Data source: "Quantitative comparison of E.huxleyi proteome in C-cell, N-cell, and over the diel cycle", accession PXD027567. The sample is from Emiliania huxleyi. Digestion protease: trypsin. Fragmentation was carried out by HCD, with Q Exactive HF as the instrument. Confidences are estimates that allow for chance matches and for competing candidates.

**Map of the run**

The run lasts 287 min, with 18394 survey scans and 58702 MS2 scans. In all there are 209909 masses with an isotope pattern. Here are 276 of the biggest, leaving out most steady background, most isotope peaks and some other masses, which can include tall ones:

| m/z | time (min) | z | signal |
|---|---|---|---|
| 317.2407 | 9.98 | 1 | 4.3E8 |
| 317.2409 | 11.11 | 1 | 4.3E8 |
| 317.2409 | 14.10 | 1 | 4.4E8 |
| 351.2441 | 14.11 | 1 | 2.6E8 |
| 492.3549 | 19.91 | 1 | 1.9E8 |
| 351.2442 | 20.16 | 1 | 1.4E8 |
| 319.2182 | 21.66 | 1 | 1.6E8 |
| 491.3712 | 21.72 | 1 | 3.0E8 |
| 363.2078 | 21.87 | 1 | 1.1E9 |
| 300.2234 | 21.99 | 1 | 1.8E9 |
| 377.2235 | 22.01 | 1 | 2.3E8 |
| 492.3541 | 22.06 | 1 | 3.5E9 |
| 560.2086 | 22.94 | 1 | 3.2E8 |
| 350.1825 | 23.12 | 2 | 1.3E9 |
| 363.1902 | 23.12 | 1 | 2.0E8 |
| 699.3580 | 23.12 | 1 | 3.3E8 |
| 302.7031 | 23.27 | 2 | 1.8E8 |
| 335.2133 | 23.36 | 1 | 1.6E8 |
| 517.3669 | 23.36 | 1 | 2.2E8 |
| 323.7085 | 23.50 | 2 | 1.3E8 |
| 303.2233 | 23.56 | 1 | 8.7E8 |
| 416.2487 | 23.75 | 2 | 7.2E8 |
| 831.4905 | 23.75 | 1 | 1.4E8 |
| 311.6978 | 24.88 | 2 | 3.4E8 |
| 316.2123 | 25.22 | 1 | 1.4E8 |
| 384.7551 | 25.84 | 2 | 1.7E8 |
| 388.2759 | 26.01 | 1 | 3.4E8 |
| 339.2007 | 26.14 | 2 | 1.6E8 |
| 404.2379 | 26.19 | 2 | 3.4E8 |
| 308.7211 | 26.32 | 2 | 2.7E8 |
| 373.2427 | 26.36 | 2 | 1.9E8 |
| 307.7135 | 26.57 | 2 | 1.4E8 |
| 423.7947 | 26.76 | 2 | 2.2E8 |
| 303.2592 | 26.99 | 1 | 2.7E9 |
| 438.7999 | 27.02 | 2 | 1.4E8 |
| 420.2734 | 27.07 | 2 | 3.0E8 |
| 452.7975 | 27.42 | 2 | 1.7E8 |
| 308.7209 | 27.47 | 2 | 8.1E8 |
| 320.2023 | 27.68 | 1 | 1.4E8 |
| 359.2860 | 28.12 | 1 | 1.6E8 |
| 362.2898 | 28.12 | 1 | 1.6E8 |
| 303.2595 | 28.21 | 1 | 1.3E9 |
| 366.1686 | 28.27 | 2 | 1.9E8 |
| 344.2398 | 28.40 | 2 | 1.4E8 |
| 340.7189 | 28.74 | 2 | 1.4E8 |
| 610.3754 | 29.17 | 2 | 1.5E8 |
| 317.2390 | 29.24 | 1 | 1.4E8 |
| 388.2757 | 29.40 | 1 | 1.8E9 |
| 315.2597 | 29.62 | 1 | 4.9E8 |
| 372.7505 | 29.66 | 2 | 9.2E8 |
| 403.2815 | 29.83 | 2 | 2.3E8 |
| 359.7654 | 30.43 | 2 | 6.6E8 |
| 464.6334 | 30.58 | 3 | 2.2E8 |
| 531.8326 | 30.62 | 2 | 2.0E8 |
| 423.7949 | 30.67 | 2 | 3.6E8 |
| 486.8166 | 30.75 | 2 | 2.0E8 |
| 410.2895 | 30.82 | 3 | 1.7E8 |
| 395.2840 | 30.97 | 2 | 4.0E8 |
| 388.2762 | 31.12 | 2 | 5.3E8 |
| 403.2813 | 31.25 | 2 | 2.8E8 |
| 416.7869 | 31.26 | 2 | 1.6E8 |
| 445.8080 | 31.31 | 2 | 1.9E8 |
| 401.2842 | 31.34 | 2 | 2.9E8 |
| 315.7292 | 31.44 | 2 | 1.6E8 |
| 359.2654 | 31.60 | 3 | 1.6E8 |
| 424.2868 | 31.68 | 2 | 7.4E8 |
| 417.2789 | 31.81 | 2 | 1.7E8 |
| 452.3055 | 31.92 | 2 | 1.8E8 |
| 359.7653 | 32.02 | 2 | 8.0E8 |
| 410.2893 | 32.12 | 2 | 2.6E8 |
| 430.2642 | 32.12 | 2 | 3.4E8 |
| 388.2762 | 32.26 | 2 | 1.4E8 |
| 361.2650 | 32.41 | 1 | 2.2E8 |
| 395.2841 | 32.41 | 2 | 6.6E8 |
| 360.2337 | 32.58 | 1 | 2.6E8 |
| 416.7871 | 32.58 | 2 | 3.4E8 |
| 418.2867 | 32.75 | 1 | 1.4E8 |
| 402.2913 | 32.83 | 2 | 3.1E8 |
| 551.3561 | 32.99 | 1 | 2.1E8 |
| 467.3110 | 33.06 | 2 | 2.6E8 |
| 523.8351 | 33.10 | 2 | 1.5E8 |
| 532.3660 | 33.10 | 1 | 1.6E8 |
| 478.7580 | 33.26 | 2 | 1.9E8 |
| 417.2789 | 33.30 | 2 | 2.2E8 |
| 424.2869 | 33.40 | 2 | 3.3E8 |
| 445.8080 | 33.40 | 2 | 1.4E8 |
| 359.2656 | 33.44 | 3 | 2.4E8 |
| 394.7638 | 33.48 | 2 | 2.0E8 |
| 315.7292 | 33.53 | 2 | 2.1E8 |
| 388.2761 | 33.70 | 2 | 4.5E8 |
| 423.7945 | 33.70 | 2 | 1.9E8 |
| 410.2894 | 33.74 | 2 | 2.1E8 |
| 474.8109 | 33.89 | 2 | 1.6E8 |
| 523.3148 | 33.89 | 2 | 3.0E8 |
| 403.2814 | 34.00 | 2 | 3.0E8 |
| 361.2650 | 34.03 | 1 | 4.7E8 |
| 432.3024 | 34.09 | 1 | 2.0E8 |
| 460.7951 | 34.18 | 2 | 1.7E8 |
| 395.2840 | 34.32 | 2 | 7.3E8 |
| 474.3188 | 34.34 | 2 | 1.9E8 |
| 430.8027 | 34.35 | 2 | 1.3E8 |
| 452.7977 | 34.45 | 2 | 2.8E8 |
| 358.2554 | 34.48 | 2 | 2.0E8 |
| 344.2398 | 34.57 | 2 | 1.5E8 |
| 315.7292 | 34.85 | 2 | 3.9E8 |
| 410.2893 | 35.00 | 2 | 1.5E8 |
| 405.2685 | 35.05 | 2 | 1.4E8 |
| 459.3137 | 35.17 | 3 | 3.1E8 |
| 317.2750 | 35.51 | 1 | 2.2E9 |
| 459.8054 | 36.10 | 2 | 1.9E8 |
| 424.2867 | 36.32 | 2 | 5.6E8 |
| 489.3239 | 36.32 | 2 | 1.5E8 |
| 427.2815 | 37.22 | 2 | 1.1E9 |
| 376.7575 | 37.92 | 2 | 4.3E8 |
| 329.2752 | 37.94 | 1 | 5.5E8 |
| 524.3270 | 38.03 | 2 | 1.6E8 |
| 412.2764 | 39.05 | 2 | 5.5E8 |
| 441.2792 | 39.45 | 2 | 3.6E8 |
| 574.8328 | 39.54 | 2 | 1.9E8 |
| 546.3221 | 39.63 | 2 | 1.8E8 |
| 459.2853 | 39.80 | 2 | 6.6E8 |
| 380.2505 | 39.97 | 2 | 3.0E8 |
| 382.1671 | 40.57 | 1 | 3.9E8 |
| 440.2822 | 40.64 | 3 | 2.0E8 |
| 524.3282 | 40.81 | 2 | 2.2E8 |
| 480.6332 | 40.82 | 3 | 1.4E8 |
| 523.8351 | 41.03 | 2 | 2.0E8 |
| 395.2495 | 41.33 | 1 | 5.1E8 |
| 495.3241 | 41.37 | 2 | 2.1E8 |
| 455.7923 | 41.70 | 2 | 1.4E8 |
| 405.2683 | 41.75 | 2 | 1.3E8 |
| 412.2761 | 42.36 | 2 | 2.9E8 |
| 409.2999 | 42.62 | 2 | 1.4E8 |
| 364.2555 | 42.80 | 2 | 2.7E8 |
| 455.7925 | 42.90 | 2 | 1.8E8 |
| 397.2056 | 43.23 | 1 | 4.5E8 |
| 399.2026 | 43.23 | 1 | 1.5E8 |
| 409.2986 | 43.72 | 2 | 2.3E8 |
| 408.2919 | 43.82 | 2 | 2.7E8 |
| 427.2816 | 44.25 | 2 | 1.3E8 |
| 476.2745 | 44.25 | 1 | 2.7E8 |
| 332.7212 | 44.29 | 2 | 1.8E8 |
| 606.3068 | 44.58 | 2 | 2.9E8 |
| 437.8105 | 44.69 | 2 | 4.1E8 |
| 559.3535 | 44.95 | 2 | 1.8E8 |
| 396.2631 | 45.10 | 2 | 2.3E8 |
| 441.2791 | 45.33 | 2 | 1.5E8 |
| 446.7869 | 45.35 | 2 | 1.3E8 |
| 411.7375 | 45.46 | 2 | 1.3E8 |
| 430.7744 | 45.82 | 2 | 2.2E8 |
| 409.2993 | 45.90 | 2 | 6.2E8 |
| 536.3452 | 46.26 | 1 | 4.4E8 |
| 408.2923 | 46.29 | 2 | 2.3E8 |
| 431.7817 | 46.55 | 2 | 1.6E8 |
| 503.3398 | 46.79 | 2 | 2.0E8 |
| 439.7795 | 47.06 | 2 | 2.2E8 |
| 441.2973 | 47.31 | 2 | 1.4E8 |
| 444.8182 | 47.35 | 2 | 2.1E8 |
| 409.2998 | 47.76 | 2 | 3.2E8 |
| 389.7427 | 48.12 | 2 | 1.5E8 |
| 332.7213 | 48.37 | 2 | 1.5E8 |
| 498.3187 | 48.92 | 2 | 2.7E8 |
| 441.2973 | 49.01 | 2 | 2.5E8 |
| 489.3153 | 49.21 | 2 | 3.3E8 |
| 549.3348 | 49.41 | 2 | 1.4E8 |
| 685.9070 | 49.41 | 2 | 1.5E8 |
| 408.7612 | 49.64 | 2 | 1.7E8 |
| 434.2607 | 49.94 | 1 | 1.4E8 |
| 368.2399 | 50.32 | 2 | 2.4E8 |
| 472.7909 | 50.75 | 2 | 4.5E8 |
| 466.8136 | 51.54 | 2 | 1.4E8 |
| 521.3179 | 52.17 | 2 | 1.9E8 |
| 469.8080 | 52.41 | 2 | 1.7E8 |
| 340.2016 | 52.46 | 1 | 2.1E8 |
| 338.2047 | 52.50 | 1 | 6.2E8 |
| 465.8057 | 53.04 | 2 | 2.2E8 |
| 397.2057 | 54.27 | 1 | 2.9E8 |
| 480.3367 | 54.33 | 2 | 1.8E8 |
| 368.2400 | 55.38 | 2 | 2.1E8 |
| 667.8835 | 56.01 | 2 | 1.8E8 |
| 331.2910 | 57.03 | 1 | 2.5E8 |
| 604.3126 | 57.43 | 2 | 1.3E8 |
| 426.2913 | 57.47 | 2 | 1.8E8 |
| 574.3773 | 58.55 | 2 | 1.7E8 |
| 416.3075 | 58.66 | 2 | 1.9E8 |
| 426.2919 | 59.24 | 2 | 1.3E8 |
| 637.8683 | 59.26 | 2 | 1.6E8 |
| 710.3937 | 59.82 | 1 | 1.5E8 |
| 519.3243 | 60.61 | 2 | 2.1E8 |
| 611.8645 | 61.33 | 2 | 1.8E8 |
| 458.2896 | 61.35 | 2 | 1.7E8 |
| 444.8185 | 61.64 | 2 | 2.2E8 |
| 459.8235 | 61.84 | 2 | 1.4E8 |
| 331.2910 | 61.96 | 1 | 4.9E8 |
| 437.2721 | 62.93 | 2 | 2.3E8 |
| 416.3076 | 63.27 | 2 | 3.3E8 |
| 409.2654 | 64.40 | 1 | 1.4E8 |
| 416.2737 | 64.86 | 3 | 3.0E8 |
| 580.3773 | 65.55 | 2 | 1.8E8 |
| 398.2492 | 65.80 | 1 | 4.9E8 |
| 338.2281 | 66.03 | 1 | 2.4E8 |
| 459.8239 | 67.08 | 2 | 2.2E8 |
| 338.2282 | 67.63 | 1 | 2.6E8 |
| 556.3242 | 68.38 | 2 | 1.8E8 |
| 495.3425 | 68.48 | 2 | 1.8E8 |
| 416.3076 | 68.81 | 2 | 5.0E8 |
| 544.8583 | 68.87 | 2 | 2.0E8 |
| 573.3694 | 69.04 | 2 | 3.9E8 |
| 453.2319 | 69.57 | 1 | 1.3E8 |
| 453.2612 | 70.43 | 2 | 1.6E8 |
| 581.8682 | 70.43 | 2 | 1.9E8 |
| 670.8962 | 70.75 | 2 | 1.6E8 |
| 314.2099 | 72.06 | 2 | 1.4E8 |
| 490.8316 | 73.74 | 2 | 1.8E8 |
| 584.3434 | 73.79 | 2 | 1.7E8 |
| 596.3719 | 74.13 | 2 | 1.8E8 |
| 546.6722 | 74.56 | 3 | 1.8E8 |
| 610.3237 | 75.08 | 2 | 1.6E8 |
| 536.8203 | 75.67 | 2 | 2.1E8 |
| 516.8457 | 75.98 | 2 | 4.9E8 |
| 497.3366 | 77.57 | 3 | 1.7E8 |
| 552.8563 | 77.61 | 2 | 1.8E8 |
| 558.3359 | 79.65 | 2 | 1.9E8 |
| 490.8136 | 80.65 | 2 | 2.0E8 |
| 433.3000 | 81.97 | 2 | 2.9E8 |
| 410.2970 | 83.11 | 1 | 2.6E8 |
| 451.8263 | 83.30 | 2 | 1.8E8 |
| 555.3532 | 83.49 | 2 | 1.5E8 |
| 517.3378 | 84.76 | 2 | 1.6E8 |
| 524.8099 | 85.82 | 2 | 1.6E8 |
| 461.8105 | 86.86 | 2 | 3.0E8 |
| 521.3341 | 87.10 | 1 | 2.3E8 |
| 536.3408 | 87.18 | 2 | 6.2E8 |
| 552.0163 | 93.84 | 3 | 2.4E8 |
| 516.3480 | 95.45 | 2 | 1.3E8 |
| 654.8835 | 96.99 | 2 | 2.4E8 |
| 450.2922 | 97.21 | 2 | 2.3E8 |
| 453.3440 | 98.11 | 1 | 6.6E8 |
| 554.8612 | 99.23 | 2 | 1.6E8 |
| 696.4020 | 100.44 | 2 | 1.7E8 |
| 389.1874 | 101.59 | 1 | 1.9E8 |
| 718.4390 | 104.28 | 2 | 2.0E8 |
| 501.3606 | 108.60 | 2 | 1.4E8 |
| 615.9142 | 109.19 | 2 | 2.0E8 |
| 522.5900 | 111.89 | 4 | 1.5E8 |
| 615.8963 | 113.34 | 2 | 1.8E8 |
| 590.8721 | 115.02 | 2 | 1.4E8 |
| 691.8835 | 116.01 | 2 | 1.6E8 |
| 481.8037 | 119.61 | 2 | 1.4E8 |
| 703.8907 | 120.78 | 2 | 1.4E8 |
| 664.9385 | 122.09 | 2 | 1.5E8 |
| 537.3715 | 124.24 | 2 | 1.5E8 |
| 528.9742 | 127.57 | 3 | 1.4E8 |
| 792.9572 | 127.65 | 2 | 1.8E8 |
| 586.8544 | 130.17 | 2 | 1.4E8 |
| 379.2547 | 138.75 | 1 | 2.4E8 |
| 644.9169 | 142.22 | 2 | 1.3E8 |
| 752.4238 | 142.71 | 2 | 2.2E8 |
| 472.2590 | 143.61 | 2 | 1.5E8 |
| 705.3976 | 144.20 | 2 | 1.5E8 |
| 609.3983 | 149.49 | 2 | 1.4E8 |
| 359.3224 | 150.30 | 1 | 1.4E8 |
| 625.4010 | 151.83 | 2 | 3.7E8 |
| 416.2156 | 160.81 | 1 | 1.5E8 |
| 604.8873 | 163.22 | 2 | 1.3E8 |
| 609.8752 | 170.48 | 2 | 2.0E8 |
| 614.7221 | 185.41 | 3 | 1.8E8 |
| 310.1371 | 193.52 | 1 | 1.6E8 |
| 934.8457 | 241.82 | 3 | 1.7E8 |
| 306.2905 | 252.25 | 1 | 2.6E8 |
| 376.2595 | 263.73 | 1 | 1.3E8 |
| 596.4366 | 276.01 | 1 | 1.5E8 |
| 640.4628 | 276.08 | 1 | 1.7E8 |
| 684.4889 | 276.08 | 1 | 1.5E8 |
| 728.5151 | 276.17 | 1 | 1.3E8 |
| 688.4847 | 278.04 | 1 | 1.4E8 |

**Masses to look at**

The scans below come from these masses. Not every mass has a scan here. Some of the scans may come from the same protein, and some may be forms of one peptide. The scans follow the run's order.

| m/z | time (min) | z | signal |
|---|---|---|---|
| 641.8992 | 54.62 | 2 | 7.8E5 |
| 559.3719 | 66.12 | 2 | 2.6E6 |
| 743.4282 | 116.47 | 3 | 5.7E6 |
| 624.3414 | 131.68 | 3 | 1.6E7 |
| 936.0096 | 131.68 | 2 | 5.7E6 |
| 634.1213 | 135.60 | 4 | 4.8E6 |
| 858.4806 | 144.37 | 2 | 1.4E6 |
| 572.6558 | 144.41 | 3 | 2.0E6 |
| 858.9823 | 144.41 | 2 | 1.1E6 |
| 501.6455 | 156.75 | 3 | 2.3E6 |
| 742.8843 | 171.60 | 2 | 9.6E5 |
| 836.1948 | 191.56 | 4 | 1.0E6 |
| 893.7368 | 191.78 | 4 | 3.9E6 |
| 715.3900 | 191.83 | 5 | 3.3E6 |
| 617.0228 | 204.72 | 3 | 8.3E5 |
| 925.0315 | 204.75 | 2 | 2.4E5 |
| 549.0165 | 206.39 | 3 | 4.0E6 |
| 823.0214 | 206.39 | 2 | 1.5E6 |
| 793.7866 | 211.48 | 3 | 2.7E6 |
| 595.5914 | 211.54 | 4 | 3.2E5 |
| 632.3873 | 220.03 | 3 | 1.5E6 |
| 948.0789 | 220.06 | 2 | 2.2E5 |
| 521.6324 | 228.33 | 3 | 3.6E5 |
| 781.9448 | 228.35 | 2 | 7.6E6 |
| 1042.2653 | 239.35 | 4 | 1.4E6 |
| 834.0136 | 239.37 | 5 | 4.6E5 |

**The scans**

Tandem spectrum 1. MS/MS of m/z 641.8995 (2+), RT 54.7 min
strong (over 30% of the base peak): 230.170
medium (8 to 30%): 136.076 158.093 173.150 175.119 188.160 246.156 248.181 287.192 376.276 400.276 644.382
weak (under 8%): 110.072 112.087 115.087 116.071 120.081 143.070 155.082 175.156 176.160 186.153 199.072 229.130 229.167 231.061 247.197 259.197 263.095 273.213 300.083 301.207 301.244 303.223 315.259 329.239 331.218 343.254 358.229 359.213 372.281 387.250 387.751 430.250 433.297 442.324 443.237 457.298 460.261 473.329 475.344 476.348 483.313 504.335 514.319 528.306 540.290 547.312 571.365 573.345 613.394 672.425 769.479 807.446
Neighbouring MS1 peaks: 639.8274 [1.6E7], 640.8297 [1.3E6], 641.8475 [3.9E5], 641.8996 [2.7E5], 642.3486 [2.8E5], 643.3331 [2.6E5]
Match: [TMT6plex]-GLGGPPAGAK[TMT6plex]
Confidence in the match: confident
Ion assignments: whole tag at 230.170, a(1) at 259.197, b(1) at 287.192, a(2) at 372.281, y(1) at 376.276, b(2) at 400.276, b(3) at 457.298, y(3) at 504.335, b(4) at 514.319, y(5) at 672.425, y(6) at 769.479

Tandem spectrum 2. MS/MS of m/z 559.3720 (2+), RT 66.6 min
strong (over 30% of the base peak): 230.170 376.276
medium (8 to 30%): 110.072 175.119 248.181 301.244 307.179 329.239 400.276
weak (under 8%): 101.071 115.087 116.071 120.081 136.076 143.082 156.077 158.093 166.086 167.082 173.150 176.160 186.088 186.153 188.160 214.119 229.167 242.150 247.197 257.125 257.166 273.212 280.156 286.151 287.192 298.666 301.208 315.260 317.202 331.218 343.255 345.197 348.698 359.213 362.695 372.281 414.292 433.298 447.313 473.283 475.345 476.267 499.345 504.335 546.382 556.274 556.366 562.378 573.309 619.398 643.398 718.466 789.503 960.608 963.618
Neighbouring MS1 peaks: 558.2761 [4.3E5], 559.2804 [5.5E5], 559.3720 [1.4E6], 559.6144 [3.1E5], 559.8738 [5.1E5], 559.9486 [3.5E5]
Match: [TMT6plex]-VAVGSVK[TMT6plex]
Confidence in the match: confident
Ion assignments: whole tag at 230.170, a(1) at 301.244, b(1) at 329.239, a(2) at 372.281, y(1) at 376.276, b(2) at 400.276, y(2) at 475.345, b(3) at 499.345, b(4) at 556.366, y(3) at 562.378, y(4) at 619.398, b(5) at 643.398, y(5) at 718.466, y(6) at 789.503

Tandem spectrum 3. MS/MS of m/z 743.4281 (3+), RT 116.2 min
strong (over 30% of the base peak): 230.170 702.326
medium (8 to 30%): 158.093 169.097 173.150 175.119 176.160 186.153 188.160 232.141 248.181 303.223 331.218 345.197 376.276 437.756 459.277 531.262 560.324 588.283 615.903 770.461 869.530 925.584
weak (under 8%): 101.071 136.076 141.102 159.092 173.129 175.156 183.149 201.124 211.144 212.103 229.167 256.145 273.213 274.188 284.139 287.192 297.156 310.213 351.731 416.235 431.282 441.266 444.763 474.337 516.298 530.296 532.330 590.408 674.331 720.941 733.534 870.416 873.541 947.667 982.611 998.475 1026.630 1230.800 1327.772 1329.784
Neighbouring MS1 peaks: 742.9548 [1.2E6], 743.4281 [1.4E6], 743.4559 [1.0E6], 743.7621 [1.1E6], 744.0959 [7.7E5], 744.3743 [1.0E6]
Match: [TMT6plex]-DADGNPAQPWTIK[TMT6plex]K[TMT6plex]
Confidence in the match: confident
Ion assignments: Imm-Q at 101.071, Imm-W at 159.092, whole tag at 230.170, int. PAQ at 297.156, b(1) at 345.197, y(1) at 376.276, b(2) at 416.235, y(4)++ at 474.337, b(3) at 531.262, b(4) at 588.283, y(6)++ at 615.903, a(5) at 674.331, b(5) at 702.326, y(2) at 733.534, b(7) at 870.416, y(4) at 947.667, b(8) at 998.475, y(6) at 1230.800

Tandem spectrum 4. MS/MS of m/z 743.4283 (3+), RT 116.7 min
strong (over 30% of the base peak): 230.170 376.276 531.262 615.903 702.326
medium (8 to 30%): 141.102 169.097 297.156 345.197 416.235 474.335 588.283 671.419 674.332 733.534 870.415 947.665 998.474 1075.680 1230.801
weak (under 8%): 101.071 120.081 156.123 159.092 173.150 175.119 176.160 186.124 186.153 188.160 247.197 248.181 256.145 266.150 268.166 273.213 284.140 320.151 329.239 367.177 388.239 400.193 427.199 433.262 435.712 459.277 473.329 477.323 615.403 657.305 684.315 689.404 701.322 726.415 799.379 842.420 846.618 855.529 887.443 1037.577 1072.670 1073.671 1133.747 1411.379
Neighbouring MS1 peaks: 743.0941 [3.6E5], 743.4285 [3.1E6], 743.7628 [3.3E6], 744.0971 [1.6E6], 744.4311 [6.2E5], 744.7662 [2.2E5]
Same precursor as scan 3. Shared peaks include that scan's b(7), b(8), y(1), y(2), y(4), y(4)++, y(6) and y(6)++.
Match: [TMT6plex]-DADGNPAQPWTIK[TMT6plex]K[TMT6plex]
Confidence in the match: confident
Ion assignments: Imm-Q at 101.071, int. PA-CO at 141.102, Imm-W at 159.092, int. PA at 169.097, whole tag at 230.170, int. PW-CO at 256.145, int. PW at 284.140, int. PAQ at 297.156, b(1) at 345.197, y(1) at 376.276, a(2) at 388.239, b(2) at 416.235, y(4)++ at 474.335, b(3) at 531.262, b(4) at 588.283, y(6)++ at 615.903, y(7)-NH3++ at 671.419, a(5) at 674.332, b(5)-H2O at 684.315, b(5) at 702.326, y(2) at 733.534, b(6) at 799.379, a(7) at 842.420, y(3) at 846.618, int. PWTIK[TMT6plex] at 855.529, b(7) at 870.415, y(4) at 947.665, b(8) at 998.474, y(5) at 1133.747, y(6) at 1230.801

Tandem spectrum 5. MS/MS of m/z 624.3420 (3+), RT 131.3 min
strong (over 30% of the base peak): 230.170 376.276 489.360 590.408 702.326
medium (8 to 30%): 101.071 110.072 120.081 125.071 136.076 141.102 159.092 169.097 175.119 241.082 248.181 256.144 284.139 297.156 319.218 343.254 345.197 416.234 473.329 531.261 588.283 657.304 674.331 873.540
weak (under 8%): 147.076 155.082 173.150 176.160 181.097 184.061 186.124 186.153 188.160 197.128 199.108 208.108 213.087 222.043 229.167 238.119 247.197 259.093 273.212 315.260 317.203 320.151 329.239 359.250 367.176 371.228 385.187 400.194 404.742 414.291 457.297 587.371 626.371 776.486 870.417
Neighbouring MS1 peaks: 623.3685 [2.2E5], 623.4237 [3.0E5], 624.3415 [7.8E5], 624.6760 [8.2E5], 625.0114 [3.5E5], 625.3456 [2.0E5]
Relative to scan 3, the neutral mass is about 357.26 Da lighter. The peaks in common include scan 3's b(1), b(2), b(3), b(4), b(5), b(7) and y(1). Moved by the same mass: scan 3's y(4) to 590.408 (y(3) here), y(6) to 873.540 (y(5) here).
Match: [TMT6plex]-DADGNPAQPWTIK[TMT6plex]
Confidence in the match: confident
Ion assignments: Imm-Q at 101.071, int. PA-CO at 141.102, Imm-W at 159.092, int. PA at 169.097, whole tag at 230.170, int. PW-CO at 256.144, int. PW at 284.139, int. PAQ at 297.156, a(1) at 317.203, b(1) at 345.197, y(1)-NH3 at 359.250, int. PWT-H2O at 367.176, y(1) at 376.276, int. PWT at 385.187, b(2) at 416.234, y(2) at 489.360, b(3) at 531.261, b(4) at 588.283, y(3) at 590.408, a(5) at 674.331, b(5) at 702.326, y(4) at 776.486, b(7) at 870.417, y(5) at 873.540

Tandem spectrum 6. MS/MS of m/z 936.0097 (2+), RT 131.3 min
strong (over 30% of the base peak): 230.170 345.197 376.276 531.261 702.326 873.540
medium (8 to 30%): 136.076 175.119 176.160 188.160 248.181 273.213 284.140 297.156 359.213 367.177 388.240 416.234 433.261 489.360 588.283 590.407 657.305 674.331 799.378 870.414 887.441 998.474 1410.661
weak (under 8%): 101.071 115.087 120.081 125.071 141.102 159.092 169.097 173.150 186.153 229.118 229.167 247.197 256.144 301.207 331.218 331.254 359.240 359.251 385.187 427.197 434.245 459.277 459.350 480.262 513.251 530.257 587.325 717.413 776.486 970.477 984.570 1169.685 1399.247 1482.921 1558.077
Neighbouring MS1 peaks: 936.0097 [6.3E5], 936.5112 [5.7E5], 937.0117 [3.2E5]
The same neutral mass as scan 5, in a different charge state and at about the same time. Shared peaks include that scan's b(4), b(5), b(7), y(1), y(2), y(3), y(4) and y(5).
Match: [TMT6plex]-DADGNPAQPWTIK[TMT6plex]
Confidence in the match: confident
Ion assignments: Imm-Q at 101.071, int. PA-CO at 141.102, Imm-W at 159.092, int. PA at 169.097, whole tag at 230.170, int. PW-CO at 256.144, int. PW at 284.140, int. PAQ at 297.156, b(1) at 345.197, y(1)-NH3 at 359.251, int. PWT-H2O at 367.177, y(1) at 376.276, int. PWT at 385.187, a(2) at 388.240, b(2) at 416.234, y(2) at 489.360, b(3)-H2O at 513.251, b(3) at 531.261, b(4) at 588.283, y(3) at 590.407, a(5) at 674.331, b(5) at 702.326, y(4) at 776.486, b(6) at 799.378, b(7) at 870.414, y(5) at 873.540, a(8) at 970.477, y(6)-NH3 at 984.570, b(8) at 998.474, y(8) at 1169.685

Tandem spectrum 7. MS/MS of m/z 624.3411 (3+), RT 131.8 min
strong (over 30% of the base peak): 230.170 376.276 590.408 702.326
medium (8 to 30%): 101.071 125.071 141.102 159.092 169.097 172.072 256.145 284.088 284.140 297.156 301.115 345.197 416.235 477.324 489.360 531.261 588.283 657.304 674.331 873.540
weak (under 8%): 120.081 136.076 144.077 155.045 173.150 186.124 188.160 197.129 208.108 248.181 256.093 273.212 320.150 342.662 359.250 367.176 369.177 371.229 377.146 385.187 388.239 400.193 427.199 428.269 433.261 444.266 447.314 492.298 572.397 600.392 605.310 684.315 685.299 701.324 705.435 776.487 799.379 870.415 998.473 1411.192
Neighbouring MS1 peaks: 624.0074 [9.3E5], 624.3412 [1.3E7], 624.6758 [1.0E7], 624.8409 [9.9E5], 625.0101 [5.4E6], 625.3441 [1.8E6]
The same precursor as scan 5. Shared peaks include that scan's b(4), b(5), b(7), y(1), y(2), y(3), y(4) and y(5).
Match: [TMT6plex]-DADGNPAQPWTIK[TMT6plex]
Confidence in the match: confident
Ion assignments: Imm-Q at 101.071, int. PA-CO at 141.102, int. GN-CO at 144.077, Imm-W at 159.092, int. PA at 169.097, int. GN at 172.072, whole tag at 230.170, int. PW-CO at 256.145, int. PW at 284.140, int. PAQ at 297.156, b(1) at 345.197, y(1)-NH3 at 359.250, int. PWT-H2O at 367.176, y(1) at 376.276, int. PWT at 385.187, a(2) at 388.239, b(2) at 416.235, y(5)-H2O++ at 428.269, y(2) at 489.360, y(6)-H2O++ at 492.298, b(3) at 531.261, y(3)-H2O at 572.397, b(4) at 588.283, y(3) at 590.408, a(5) at 674.331, b(5)-H2O at 684.315, b(5)-NH3 at 685.299, b(5) at 702.326, y(4) at 776.487, b(6) at 799.379, b(7) at 870.415, y(5) at 873.540, b(8) at 998.473

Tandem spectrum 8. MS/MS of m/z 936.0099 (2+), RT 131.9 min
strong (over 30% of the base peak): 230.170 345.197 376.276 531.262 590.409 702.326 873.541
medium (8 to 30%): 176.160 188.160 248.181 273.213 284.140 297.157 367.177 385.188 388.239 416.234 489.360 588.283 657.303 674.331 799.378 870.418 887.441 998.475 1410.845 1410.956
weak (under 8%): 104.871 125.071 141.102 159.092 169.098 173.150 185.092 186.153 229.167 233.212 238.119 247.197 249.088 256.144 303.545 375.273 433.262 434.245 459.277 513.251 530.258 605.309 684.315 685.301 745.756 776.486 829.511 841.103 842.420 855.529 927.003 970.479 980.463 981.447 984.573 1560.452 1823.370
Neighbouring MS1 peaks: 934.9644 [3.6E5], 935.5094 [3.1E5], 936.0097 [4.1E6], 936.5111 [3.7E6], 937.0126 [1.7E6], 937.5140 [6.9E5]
Same precursor as scan 6. Recurring here: that scan's b(6), b(7), b(8), y(1), y(2), y(3), y(4) and y(5).
Match: [TMT6plex]-DADGNPAQPWTIK[TMT6plex]
Confidence in the match: confident
Ion assignments: int. PA-CO at 141.102, Imm-W at 159.092, int. PA at 169.098, whole tag at 230.170, int. PW-CO at 256.144, int. PW at 284.140, int. PAQ at 297.157, b(1) at 345.197, int. PWT-H2O at 367.177, y(1) at 376.276, int. PWT at 385.188, a(2) at 388.239, b(2) at 416.234, y(2) at 489.360, b(3)-H2O at 513.251, b(3) at 531.262, b(4) at 588.283, y(3) at 590.409, a(5) at 674.331, b(5)-H2O at 684.315, b(5)-NH3 at 685.301, b(5) at 702.326, y(4) at 776.486, b(6) at 799.378, a(7) at 842.420, y(5)-H2O at 855.529, b(7) at 870.418, y(5) at 873.541, precursor-H2O++ at 927.003, a(8) at 970.479, b(8)-H2O at 980.463, b(8)-NH3 at 981.447, y(6)-NH3 at 984.573, b(8) at 998.475

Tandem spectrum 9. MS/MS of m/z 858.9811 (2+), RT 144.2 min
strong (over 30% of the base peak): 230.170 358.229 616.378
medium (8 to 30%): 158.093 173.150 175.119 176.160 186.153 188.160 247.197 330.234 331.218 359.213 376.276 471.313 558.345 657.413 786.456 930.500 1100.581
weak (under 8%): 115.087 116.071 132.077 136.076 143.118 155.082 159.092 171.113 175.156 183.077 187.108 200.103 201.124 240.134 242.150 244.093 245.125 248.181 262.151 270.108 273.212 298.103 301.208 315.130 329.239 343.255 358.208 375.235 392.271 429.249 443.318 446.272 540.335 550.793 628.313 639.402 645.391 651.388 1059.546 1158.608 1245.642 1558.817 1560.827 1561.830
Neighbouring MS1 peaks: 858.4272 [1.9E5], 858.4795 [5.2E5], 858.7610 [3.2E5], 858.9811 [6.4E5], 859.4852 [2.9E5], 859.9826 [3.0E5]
Match: [TMT6plex]-QLSVEAQDVAALSR picked at isotope +1
Confidence in the match: confident
Ion assignments: int. VA-CO at 143.118, y(1)-NH3 at 158.093, int. VA at 171.113, y(1) at 175.119, int. SV at 187.108, int. AQ at 200.103, int. LS at 201.124, whole tag at 230.170, int. VAA at 242.150, int. QD at 244.093, y(2)-NH3 at 245.125, y(2) at 262.151, int. AQD at 315.130, a(1) at 330.234, y(3)-NH3 at 358.208, b(1) at 358.229, y(3) at 375.235, y(4)-NH3 at 429.249, a(2) at 443.318, y(4) at 446.272, b(2) at 471.313, b(3)-H2O at 540.335, b(3) at 558.345, y(6) at 616.378, b(4)-H2O at 639.402, b(4) at 657.413, b(5) at 786.456, y(9) at 930.500, y(10) at 1059.546, b(8) at 1100.581, y(11) at 1158.608, y(12) at 1245.642

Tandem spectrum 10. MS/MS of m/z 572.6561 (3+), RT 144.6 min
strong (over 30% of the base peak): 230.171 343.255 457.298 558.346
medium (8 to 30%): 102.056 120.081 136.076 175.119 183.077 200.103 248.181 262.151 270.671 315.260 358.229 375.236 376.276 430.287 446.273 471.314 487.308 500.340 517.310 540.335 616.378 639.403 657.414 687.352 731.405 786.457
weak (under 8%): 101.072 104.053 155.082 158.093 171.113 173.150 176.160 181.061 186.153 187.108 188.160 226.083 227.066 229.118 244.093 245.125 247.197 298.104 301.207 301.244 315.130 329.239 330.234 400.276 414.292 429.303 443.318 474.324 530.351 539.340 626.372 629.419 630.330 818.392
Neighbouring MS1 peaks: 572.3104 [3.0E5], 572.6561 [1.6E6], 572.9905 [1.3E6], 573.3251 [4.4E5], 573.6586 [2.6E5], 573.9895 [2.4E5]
Match: [TMT6plex]-QLSVEAQDVAALSR
Confidence in the match: confident
Ion assignments: Imm-Q at 101.072, Imm-E at 102.056, y(1)-NH3 at 158.093, y(1) at 175.119, whole tag at 230.171, y(2)-NH3 at 245.125, y(2) at 262.151, int. AQD at 315.130, a(1) at 330.234, b(1) at 358.229, y(3) at 375.236, a(2) at 443.318, y(4) at 446.273, b(2) at 471.314, y(5) at 517.310, a(3) at 530.351, b(3)-H2O at 540.335, b(3) at 558.346, y(6) at 616.378, a(4) at 629.419, b(4)-H2O at 639.403, b(4) at 657.414, y(7) at 731.405, b(5) at 786.457

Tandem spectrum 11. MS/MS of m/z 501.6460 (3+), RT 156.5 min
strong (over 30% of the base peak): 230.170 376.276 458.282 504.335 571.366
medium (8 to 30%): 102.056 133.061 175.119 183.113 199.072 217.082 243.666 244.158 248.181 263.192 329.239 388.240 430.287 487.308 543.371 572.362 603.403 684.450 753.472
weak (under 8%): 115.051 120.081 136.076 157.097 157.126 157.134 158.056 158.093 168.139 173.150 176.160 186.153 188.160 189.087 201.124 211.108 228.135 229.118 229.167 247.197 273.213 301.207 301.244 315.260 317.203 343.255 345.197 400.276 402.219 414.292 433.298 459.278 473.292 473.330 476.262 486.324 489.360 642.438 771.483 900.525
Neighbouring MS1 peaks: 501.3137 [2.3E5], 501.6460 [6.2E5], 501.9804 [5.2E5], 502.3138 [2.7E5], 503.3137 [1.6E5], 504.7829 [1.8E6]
Match: [TMT6plex]-VEILSEVQK[TMT6plex]
Confidence in the match: confident
Ion assignments: Imm-E at 102.056, int. LS-H2O at 183.113, int. SE-CO at 189.087, int. SE-H2O at 199.072, int. LS at 201.124, int. EV-H2O at 211.108, int. SE at 217.082, int. VQ at 228.135, int. EV at 229.118, whole tag at 230.170, y(2)-NH3++ at 244.158, a(1) at 301.244, b(1) at 329.239, y(1) at 376.276, a(2) at 430.287, b(2) at 458.282, y(2)-H2O at 486.324, y(2)-NH3 at 487.308, y(2) at 504.335, a(3) at 543.371, b(3) at 571.366, y(3) at 603.403, b(4) at 684.450, b(5)-H2O at 753.472, b(5) at 771.483, b(6) at 900.525

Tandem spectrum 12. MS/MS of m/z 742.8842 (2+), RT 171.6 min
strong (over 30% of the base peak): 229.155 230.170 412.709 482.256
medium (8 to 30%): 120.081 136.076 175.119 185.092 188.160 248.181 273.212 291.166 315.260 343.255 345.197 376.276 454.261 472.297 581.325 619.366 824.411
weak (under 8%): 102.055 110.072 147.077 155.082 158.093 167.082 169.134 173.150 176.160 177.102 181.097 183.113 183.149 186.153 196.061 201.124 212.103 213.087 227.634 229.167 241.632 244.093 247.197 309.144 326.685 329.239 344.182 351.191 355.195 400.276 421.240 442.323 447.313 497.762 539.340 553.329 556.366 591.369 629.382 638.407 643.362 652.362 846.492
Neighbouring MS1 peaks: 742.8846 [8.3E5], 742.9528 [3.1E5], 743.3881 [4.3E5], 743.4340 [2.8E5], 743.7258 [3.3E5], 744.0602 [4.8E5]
Match: [TMT6plex]-DHVAGDLGFDPL
Confidence in the match: confident
Ion assignments: Imm-H at 110.072, Imm-F at 120.081, y(2) at 229.155, whole tag at 230.170, int. AGD at 244.093, y(3) at 344.182, b(1) at 345.197, b(6)++ at 412.709, a(2) at 454.261, b(2) at 482.256, b(8)++ at 497.762, a(3) at 553.329, b(3) at 581.325, b(4) at 652.362, b(6) at 824.411

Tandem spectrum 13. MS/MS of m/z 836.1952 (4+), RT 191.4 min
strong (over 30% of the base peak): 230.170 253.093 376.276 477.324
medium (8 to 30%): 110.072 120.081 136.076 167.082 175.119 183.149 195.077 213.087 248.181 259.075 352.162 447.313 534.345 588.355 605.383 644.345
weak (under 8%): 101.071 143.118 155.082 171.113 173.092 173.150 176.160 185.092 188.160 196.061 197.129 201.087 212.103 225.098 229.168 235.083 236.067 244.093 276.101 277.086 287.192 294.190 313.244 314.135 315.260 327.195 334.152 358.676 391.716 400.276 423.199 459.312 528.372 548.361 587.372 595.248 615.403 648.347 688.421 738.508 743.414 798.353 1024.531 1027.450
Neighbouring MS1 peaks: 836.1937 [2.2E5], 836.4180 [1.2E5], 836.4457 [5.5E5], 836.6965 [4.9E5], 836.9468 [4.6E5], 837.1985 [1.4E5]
Match: DHVAGDLGFDPLGLK[TMT6plex]PTDAAGLAEM[Oxidation]QTK[TMT6plex]
Confidence in the match: likely
Ion assignments: Imm-Q at 101.071, Imm-H at 110.072, Imm-F at 120.081, int. VA-CO at 143.118, int. VA at 171.113, int. AE-CO at 173.092, int. DP-CO at 185.092, int. AE at 201.087, b(4)++ at 212.103, int. DP at 213.087, a(2) at 225.098, whole tag at 230.170, b(2)-H2O at 235.083, int. AGD at 244.093, b(2) at 253.093, int. EM[Oxidation]-H2O at 259.075, int. M[Oxidation]Q at 276.101, int. EM[Oxidation] at 277.086, y(3)-H2O++ at 294.190, int. PTD at 314.135, b(3)-H2O at 334.152, b(3) at 352.162, y(1) at 376.276, b(4) at 423.199, y(2)-H2O at 459.312, y(2) at 477.324, int. GLK[TMT6plex] at 528.372, y(3)-H2O at 587.372, y(3)-NH3 at 588.355, b(6) at 595.248, y(3) at 605.383, y(4)-CH4SO at 688.421, int. PLGLK[TMT6plex] at 738.508, b(10) at 1027.450

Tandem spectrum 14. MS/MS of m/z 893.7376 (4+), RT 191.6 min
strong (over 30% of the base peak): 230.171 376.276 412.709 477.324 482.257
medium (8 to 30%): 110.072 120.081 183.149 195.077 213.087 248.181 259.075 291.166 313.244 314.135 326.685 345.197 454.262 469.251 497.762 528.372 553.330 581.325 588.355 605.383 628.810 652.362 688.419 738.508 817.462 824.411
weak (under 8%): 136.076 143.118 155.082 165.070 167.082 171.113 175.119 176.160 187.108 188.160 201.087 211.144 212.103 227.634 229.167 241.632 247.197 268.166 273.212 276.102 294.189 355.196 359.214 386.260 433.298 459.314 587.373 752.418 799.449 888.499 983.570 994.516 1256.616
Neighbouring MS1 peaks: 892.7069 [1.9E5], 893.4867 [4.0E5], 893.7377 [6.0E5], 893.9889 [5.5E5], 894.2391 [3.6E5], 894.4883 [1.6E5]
Match: [TMT6plex]-DHVAGDLGFDPLGLK[TMT6plex]PTDAAGLAEM[Oxidation]QTK[TMT6plex] picked at isotope +1
Confidence in the match: probable
Ion assignments: Imm-H at 110.072, Imm-F at 120.081, int. VA-CO at 143.118, int. VA at 171.113, int. PL-CO at 183.149, int. AE at 201.087, int. PL at 211.144, int. DP at 213.087, whole tag at 230.171, b(2)++ at 241.632, int. PLG at 268.166, int. M[Oxidation]Q at 276.102, b(3)++ at 291.166, y(3)-H2O++ at 294.189, int. PTD at 314.135, b(4)++ at 326.685, b(1) at 345.197, b(5)++ at 355.196, y(1) at 376.276, b(6)++ at 412.709, a(2) at 454.262, y(2)-H2O at 459.314, b(7)++ at 469.251, y(2) at 477.324, b(2) at 482.257, b(8)++ at 497.762, int. GLK[TMT6plex] at 528.372, a(3) at 553.330, b(3) at 581.325, y(3)-H2O at 587.373, y(3)-NH3 at 588.355, y(3) at 605.383, b(10)++ at 628.810, b(4) at 652.362, y(4)-CH4SO at 688.419, int. PLGLK[TMT6plex] at 738.508, y(4) at 752.418, y(5)-CH4SO at 817.462, b(6) at 824.411, y(6)-CH4SO at 888.499, b(8) at 994.516, b(10) at 1256.616

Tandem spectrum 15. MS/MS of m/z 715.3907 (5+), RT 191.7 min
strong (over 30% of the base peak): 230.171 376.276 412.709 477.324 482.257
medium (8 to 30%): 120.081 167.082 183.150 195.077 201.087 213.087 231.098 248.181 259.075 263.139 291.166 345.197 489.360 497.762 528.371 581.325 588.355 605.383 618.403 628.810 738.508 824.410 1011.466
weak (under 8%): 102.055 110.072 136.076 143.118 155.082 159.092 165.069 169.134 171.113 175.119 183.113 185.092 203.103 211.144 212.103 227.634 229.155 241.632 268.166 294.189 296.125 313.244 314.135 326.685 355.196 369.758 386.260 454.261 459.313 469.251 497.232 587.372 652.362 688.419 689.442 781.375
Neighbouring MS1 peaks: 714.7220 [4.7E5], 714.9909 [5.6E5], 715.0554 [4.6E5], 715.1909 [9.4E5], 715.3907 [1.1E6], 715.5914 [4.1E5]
Match: [TMT6plex]-DHVAGDLGFDPLGLK[TMT6plex]PTDAAGLAEM[Oxidation]QTK[TMT6plex] picked at isotope +2
Confidence in the match: likely
Ion assignments: Imm-E at 102.055, Imm-H at 110.072, Imm-F at 120.081, int. VA-CO at 143.118, int. VA at 171.113, int. PL-CO at 183.150, int. DP-CO at 185.092, int. AE at 201.087, int. PL at 211.144, int. DP at 213.087, whole tag at 230.171, b(2)++ at 241.632, int. PLG at 268.166, b(3)++ at 291.166, y(3)-H2O++ at 294.189, int. PTD-H2O at 296.125, int. PTD at 314.135, b(4)++ at 326.685, b(1) at 345.197, b(5)++ at 355.196, y(1) at 376.276, b(6)++ at 412.709, a(2) at 454.261, y(2)-H2O at 459.313, b(7)++ at 469.251, y(2) at 477.324, b(2) at 482.257, b(8)++ at 497.762, int. GLK[TMT6plex] at 528.371, b(3) at 581.325, y(3)-H2O at 587.372, y(3)-NH3 at 588.355, y(3) at 605.383, b(10)++ at 628.810, b(4) at 652.362, y(4)-CH4SO at 688.419, int. PLGLK[TMT6plex] at 738.508, b(6) at 824.410

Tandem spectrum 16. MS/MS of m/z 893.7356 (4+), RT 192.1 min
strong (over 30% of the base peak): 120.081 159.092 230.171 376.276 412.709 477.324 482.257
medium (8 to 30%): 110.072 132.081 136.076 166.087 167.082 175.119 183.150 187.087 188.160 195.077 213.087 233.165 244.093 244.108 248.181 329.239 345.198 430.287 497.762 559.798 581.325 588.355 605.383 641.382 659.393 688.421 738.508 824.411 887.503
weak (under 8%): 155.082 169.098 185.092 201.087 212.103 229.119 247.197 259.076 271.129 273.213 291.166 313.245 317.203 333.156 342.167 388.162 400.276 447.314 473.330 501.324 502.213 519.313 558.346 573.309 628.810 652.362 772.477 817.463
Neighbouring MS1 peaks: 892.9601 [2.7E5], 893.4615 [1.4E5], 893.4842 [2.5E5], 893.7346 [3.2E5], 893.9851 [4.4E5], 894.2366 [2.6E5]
Match: [TMT6plex]-DHVAGDLGFDPLGLK[TMT6plex]PTDAAGLAEM[Oxidation]QTK[TMT6plex] picked at isotope +1
Confidence in the match: probable
Ion assignments: Imm-H at 110.072, Imm-F at 120.081, whole tag at 230.171, int. AGD at 244.093, b(3)++ at 291.166, a(1) at 317.203, b(1) at 345.198, y(1) at 376.276, b(6)++ at 412.709, y(2) at 477.324, b(2) at 482.257, b(8)++ at 497.762, b(3) at 581.325, y(3)-NH3 at 588.355, y(3) at 605.383, b(10)++ at 628.810, b(4) at 652.362, y(4)-CH4SO at 688.421, int. PLGLK[TMT6plex] at 738.508, y(5)-CH4SO at 817.463, b(6) at 824.411

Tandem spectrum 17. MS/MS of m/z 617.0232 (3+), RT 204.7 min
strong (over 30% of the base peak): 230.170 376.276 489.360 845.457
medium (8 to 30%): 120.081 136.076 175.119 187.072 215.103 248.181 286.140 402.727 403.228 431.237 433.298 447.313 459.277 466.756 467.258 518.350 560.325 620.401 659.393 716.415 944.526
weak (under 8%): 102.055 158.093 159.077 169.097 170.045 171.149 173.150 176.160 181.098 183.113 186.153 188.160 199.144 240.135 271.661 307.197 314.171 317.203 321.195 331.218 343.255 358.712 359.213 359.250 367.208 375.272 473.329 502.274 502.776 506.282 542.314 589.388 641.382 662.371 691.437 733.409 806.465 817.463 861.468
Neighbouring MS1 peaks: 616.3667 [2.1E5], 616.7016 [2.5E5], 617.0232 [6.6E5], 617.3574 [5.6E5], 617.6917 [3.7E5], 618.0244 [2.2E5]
Match: [TMT6plex]-TQTVGEVVDAMLK[TMT6plex]
Confidence in the match: confident
Ion assignments: Imm-E at 102.055, int. GE-CO at 159.077, int. VV-CO at 171.149, int. GE at 187.072, int. VV at 199.144, int. VD at 215.103, whole tag at 230.170, int. VGE at 286.140, int. VVD at 314.171, b(1) at 331.218, y(1)-NH3 at 359.250, y(1) at 376.276, b(2) at 459.277, y(2) at 489.360, b(3)-H2O at 542.314, b(3) at 560.325, y(3) at 620.401, b(4)-H2O at 641.382, b(4) at 659.393, y(4) at 691.437, b(5) at 716.415, y(5) at 806.465, a(6) at 817.463, b(6) at 845.457, b(7) at 944.526

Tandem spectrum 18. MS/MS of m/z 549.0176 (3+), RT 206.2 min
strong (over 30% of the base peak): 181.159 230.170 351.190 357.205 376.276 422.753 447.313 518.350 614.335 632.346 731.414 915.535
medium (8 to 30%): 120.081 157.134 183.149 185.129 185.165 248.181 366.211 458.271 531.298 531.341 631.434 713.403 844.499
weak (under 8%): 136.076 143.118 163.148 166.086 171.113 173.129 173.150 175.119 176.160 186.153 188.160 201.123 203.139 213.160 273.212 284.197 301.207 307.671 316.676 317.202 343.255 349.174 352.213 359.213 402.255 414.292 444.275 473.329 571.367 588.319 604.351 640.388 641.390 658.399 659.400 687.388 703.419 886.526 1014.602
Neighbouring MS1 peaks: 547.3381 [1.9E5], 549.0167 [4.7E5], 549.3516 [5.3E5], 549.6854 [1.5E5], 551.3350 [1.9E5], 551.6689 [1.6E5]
Match: [TMT6plex]-ATETVLAVLAAK[TMT6plex]
Confidence in the match: confident
Ion assignments: int. AV-CO at 143.118, int. LA-CO at 157.134, int. AV at 171.113, int. TV-CO at 173.129, int. LA at 185.129, int. VL-CO at 185.165, int. TV at 201.123, int. VL at 213.160, whole tag at 230.170, a(1) at 273.212, int. VLA at 284.197, b(1) at 301.207, y(1) at 376.276, b(2) at 402.255, y(2) at 447.313, y(3) at 518.350, b(3) at 531.298, a(4) at 604.351, b(4)-H2O at 614.335, y(4) at 631.434, b(4) at 632.346, a(5) at 703.419, b(5)-H2O at 713.403, b(5) at 731.414, b(6) at 844.499, b(7) at 915.535, b(8) at 1014.602

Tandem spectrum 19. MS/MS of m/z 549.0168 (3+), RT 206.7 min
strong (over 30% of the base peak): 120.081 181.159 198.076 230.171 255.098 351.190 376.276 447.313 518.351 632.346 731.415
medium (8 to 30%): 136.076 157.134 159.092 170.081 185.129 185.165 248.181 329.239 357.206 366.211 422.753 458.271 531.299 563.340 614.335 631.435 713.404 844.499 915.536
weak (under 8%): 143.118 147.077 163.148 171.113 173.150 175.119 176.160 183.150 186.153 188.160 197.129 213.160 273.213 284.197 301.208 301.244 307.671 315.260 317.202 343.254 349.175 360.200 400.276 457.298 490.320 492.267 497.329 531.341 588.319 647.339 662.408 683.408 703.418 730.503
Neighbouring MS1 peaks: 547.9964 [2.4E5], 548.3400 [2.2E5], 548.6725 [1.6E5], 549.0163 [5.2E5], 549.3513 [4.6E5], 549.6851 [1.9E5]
Same precursor as scan 18. Shared peaks include that scan's b(4), b(5), b(6), b(7), y(1), y(2), y(3) and y(4).
Match: [TMT6plex]-ATETVLAVLAAK[TMT6plex]
Confidence in the match: confident
Ion assignments: int. AV-CO at 143.118, int. LA-CO at 157.134, int. AV at 171.113, int. LA at 185.129, int. VL-CO at 185.165, int. VL at 213.160, whole tag at 230.171, a(1) at 273.213, int. VLA at 284.197, b(1) at 301.208, y(1) at 376.276, y(2) at 447.313, y(3) at 518.351, b(3) at 531.299, b(4)-H2O at 614.335, y(4) at 631.435, b(4) at 632.346, a(5) at 703.418, b(5)-H2O at 713.404, y(5) at 730.503, b(5) at 731.415, b(6) at 844.499, b(7) at 915.536

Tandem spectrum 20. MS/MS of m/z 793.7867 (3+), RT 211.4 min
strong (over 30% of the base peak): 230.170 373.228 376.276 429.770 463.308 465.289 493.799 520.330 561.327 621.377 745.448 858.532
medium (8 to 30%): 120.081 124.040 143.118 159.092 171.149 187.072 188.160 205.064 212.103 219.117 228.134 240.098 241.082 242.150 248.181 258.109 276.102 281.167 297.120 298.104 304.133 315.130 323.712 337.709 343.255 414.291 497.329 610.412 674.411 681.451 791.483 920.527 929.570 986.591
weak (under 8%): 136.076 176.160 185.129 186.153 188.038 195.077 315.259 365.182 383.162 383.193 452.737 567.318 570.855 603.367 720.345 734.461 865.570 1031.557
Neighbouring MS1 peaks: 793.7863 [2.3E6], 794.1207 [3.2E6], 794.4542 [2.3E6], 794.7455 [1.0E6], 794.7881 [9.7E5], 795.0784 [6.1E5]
Match: [TMT6plex]-LAM[Oxidation]IAIAGM[Oxidation]VVQEGITGSK[TMT6plex]
Confidence in the match: confident
Ion assignments: int. IA at 185.129, int. EG at 187.072, int. GM[Oxidation] at 205.064, int. VQ at 228.134, whole tag at 230.170, int. QE-H2O at 240.098, int. IAG at 242.150, int. QE at 258.109, int. AGM[Oxidation] at 276.102, int. QEG-H2O at 297.120, int. GM[Oxidation]V at 304.133, int. QEG at 315.130, a(1) at 315.259, b(1) at 343.255, y(1) at 376.276, b(2) at 414.291, y(2) at 463.308, b(3)-CH4SO at 497.329, y(3) at 520.330, b(3) at 561.327, y(4)-H2O at 603.367, b(4)-CH4SO at 610.412, y(4) at 621.377, b(4) at 674.411, b(5)-CH4SO at 681.451, y(5) at 734.461, b(5) at 745.448, y(6) at 791.483, b(6) at 858.532, b(7)-CH4SO at 865.570, y(7) at 920.527, b(7) at 929.570, b(8) at 986.591, y(8)-NH3 at 1031.557

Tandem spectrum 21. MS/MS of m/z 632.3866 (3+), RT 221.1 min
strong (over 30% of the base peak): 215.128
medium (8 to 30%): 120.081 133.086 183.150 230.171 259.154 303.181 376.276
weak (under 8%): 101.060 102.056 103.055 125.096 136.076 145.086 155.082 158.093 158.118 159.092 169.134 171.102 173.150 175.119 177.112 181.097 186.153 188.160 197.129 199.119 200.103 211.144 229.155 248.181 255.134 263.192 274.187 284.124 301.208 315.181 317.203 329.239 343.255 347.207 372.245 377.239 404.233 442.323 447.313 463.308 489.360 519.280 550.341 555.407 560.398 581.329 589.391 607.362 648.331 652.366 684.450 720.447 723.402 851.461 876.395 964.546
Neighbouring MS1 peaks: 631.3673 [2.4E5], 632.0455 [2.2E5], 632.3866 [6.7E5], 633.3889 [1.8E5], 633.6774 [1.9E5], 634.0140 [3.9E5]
Match: [TMT6plex]-FFGAAQLPLLGSSK[TMT6plex] picked at isotope +1
Confidence in the match: probable
Ion assignments: Imm-F at 120.081, whole tag at 230.171, y(1) at 376.276, b(1) at 377.239, y(2) at 463.308, y(3) at 550.341, b(3) at 581.329, y(4) at 607.362, b(4) at 652.366, y(5) at 720.447, b(5) at 723.402, b(6) at 851.461, b(7) at 964.546

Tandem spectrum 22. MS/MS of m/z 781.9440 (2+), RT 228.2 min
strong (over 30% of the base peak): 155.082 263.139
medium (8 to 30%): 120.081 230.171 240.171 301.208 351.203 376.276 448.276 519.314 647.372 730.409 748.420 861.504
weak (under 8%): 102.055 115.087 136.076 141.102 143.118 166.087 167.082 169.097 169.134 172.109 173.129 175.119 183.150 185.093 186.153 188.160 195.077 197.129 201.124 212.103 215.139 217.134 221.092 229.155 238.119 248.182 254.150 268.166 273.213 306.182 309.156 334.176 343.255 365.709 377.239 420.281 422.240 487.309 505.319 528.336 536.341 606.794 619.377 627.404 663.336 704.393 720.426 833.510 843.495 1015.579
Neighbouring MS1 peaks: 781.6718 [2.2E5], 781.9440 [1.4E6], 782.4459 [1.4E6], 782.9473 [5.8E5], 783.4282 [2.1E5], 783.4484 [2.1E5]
Match: [TMT6plex]-AFAQTLPGITAPF
Confidence in the match: confident
Ion assignments: Imm-F at 120.081, int. AP-CO at 141.102, int. PG at 155.082, y(1) at 166.087, int. AP at 169.097, int. TL-H2O at 197.129, int. TL at 215.139, whole tag at 230.171, y(2) at 263.139, int. LPG at 268.166, a(1) at 273.213, b(1) at 301.208, y(3) at 334.176, a(2) at 420.281, b(2) at 448.276, b(3) at 519.314, a(4) at 619.377, b(4) at 647.372, a(5) at 720.426, b(5)-H2O at 730.409, b(5) at 748.420, a(6) at 833.510, b(6)-H2O at 843.495, b(6) at 861.504, b(8) at 1015.579

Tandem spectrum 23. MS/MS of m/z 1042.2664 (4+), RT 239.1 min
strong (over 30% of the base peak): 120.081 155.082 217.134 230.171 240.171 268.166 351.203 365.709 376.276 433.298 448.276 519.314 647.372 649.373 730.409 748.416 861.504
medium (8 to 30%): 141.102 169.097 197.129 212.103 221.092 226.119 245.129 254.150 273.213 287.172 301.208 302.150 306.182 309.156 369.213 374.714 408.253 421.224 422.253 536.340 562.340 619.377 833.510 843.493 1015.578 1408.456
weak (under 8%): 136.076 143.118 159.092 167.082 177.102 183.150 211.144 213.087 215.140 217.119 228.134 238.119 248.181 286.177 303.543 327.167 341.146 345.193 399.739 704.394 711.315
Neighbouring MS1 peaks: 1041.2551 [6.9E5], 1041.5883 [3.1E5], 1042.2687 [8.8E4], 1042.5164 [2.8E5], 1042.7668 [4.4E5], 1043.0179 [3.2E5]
Compared with scan 22, this peptide measures about 2603.16 Da heavier. Shared peaks include that scan's b(1), b(2), b(3), b(4), b(5), b(6) and b(8).
Match: [TMT6plex]-AFAQTLPGITAPFGFFDPAGFC[Carbamidomethyl]SSDGASNEQVSEGK[TMT6plex]
Confidence in the match: probable
Ion assignments: Imm-F at 120.081, int. AP-CO at 141.102, int. PG at 155.082, int. AP at 169.097, int. LP-CO at 183.150, int. TL-H2O at 197.129, int. LP at 211.144, int. DP at 213.087, int. TL at 215.140, int. PF-CO at 217.134, int. PAG at 226.119, int. QV at 228.134, whole tag at 230.171, int. PF at 245.129, int. LPG at 268.166, a(1) at 273.213, int. ITA at 286.177, b(1) at 301.208, int. PFG at 302.150, int. DPAG at 341.146, int. TLPG at 369.213, y(1) at 376.276, y(2) at 433.298, b(2) at 448.276, b(3) at 519.314, y(3) at 562.340, a(4) at 619.377, b(4) at 647.372, y(4) at 649.373, int. PFGFFD at 711.315, b(5)-H2O at 730.409, b(5) at 748.416, a(6) at 833.510, b(6)-H2O at 843.493, b(6) at 861.504, b(8) at 1015.578

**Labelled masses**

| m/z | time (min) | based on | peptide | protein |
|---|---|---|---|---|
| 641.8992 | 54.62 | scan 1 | [TMT6plex]-GLGGPPAGAK[TMT6plex] | PKS3 |
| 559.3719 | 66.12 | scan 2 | [TMT6plex]-VAVGSVK[TMT6plex] | PKS3 |
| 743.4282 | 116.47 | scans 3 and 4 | [TMT6plex]-DADGNPAQPWTIK[TMT6plex]K[TMT6plex] | Light harvesting protein (A0A7S3S207) |
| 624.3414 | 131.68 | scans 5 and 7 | [TMT6plex]-DADGNPAQPWTIK[TMT6plex] | Light harvesting protein (A0A7S3S207) |
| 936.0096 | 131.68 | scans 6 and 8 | [TMT6plex]-DADGNPAQPWTIK[TMT6plex] | Light harvesting protein (A0A7S3S207) |
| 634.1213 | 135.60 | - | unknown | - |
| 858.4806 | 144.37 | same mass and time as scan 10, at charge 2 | [TMT6plex]-QLSVEAQDVAALSR | PKS3 |
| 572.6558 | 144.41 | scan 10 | [TMT6plex]-QLSVEAQDVAALSR | PKS3 |
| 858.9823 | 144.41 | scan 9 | [TMT6plex]-QLSVEAQDVAALSR picked at isotope +1 | PKS3 |
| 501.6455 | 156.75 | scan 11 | [TMT6plex]-VEILSEVQK[TMT6plex] | PKS3 |
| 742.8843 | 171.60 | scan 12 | [TMT6plex]-DHVAGDLGFDPL | Light harvesting protein (A0A7S3S207) |
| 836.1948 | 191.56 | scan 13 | DHVAGDLGFDPLGLK[TMT6plex]PTDAAGLAEM[Oxidation]QTK[TMT6plex] (uncertain) | Light harvesting protein (A0A7S3S207), if the peptide is right |
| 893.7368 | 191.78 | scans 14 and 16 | [TMT6plex]-DHVAGDLGFDPLGLK[TMT6plex]PTDAAGLAEM[Oxidation]QTK[TMT6plex] picked at isotope +1 | Light harvesting protein (A0A7S3S207) |
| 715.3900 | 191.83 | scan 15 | [TMT6plex]-DHVAGDLGFDPLGLK[TMT6plex]PTDAAGLAEM[Oxidation]QTK[TMT6plex] picked at isotope +2 (uncertain) | Light harvesting protein (A0A7S3S207), if the peptide is right |
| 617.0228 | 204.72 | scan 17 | [TMT6plex]-TQTVGEVVDAMLK[TMT6plex] | PKS3 |
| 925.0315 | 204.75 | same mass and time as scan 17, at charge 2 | [TMT6plex]-TQTVGEVVDAMLK[TMT6plex] | PKS3 |
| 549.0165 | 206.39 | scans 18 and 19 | [TMT6plex]-ATETVLAVLAAK[TMT6plex] | PKS3 |
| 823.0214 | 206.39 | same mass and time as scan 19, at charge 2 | [TMT6plex]-ATETVLAVLAAK[TMT6plex] | PKS3 |
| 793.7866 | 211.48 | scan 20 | [TMT6plex]-LAM[Oxidation]IAIAGM[Oxidation]VVQEGITGSK[TMT6plex] | Light harvesting protein (A0A7S3S207) |
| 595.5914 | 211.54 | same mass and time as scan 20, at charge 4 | [TMT6plex]-LAM[Oxidation]IAIAGM[Oxidation]VVQEGITGSK[TMT6plex] | Light harvesting protein (A0A7S3S207) |
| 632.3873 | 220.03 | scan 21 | [TMT6plex]-FFGAAQLPLLGSSK[TMT6plex] picked at isotope +1 | PKS3 |
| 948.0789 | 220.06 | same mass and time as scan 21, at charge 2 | [TMT6plex]-FFGAAQLPLLGSSK[TMT6plex] picked at isotope +1 | PKS3 |
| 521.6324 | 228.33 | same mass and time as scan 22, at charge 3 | [TMT6plex]-AFAQTLPGITAPF | Light harvesting protein (A0A7S3S207) |
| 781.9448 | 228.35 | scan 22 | [TMT6plex]-AFAQTLPGITAPF | Light harvesting protein (A0A7S3S207) |
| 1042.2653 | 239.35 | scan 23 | [TMT6plex]-AFAQTLPGITAPFGFFDPAGFC[Carbamidomethyl]SSDGASNEQVSEGK[TMT6plex] | Light harvesting protein (A0A7S3S207) |
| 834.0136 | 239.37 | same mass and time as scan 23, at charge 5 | [TMT6plex]-AFAQTLPGITAPFGFFDPAGFC[Carbamidomethyl]SSDGASNEQVSEGK[TMT6plex] | Light harvesting protein (A0A7S3S207) |

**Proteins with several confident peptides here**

- Scans 1, 2, 9, 10, 11, 17, 18, 19 and 21: 7 peptides of Polyketide synthase (PKS3, R1EQS3). These scans cover residues 812-818, 1587-1598, 1624-1659, 3248-3261 and 3349-3358 of its 5874 residues.
- Scans 3, 4, 5, 6, 7, 8, 12, 14, 16, 20, 22 and 23: 7 peptides of Light harvesting protein (EHUX00137_LOCUS12214, A0A7S3S207). These scans cover residues 58-93, 170-211 and 218-236 of its 238 residues. Scans 13 and 15 may belong here too.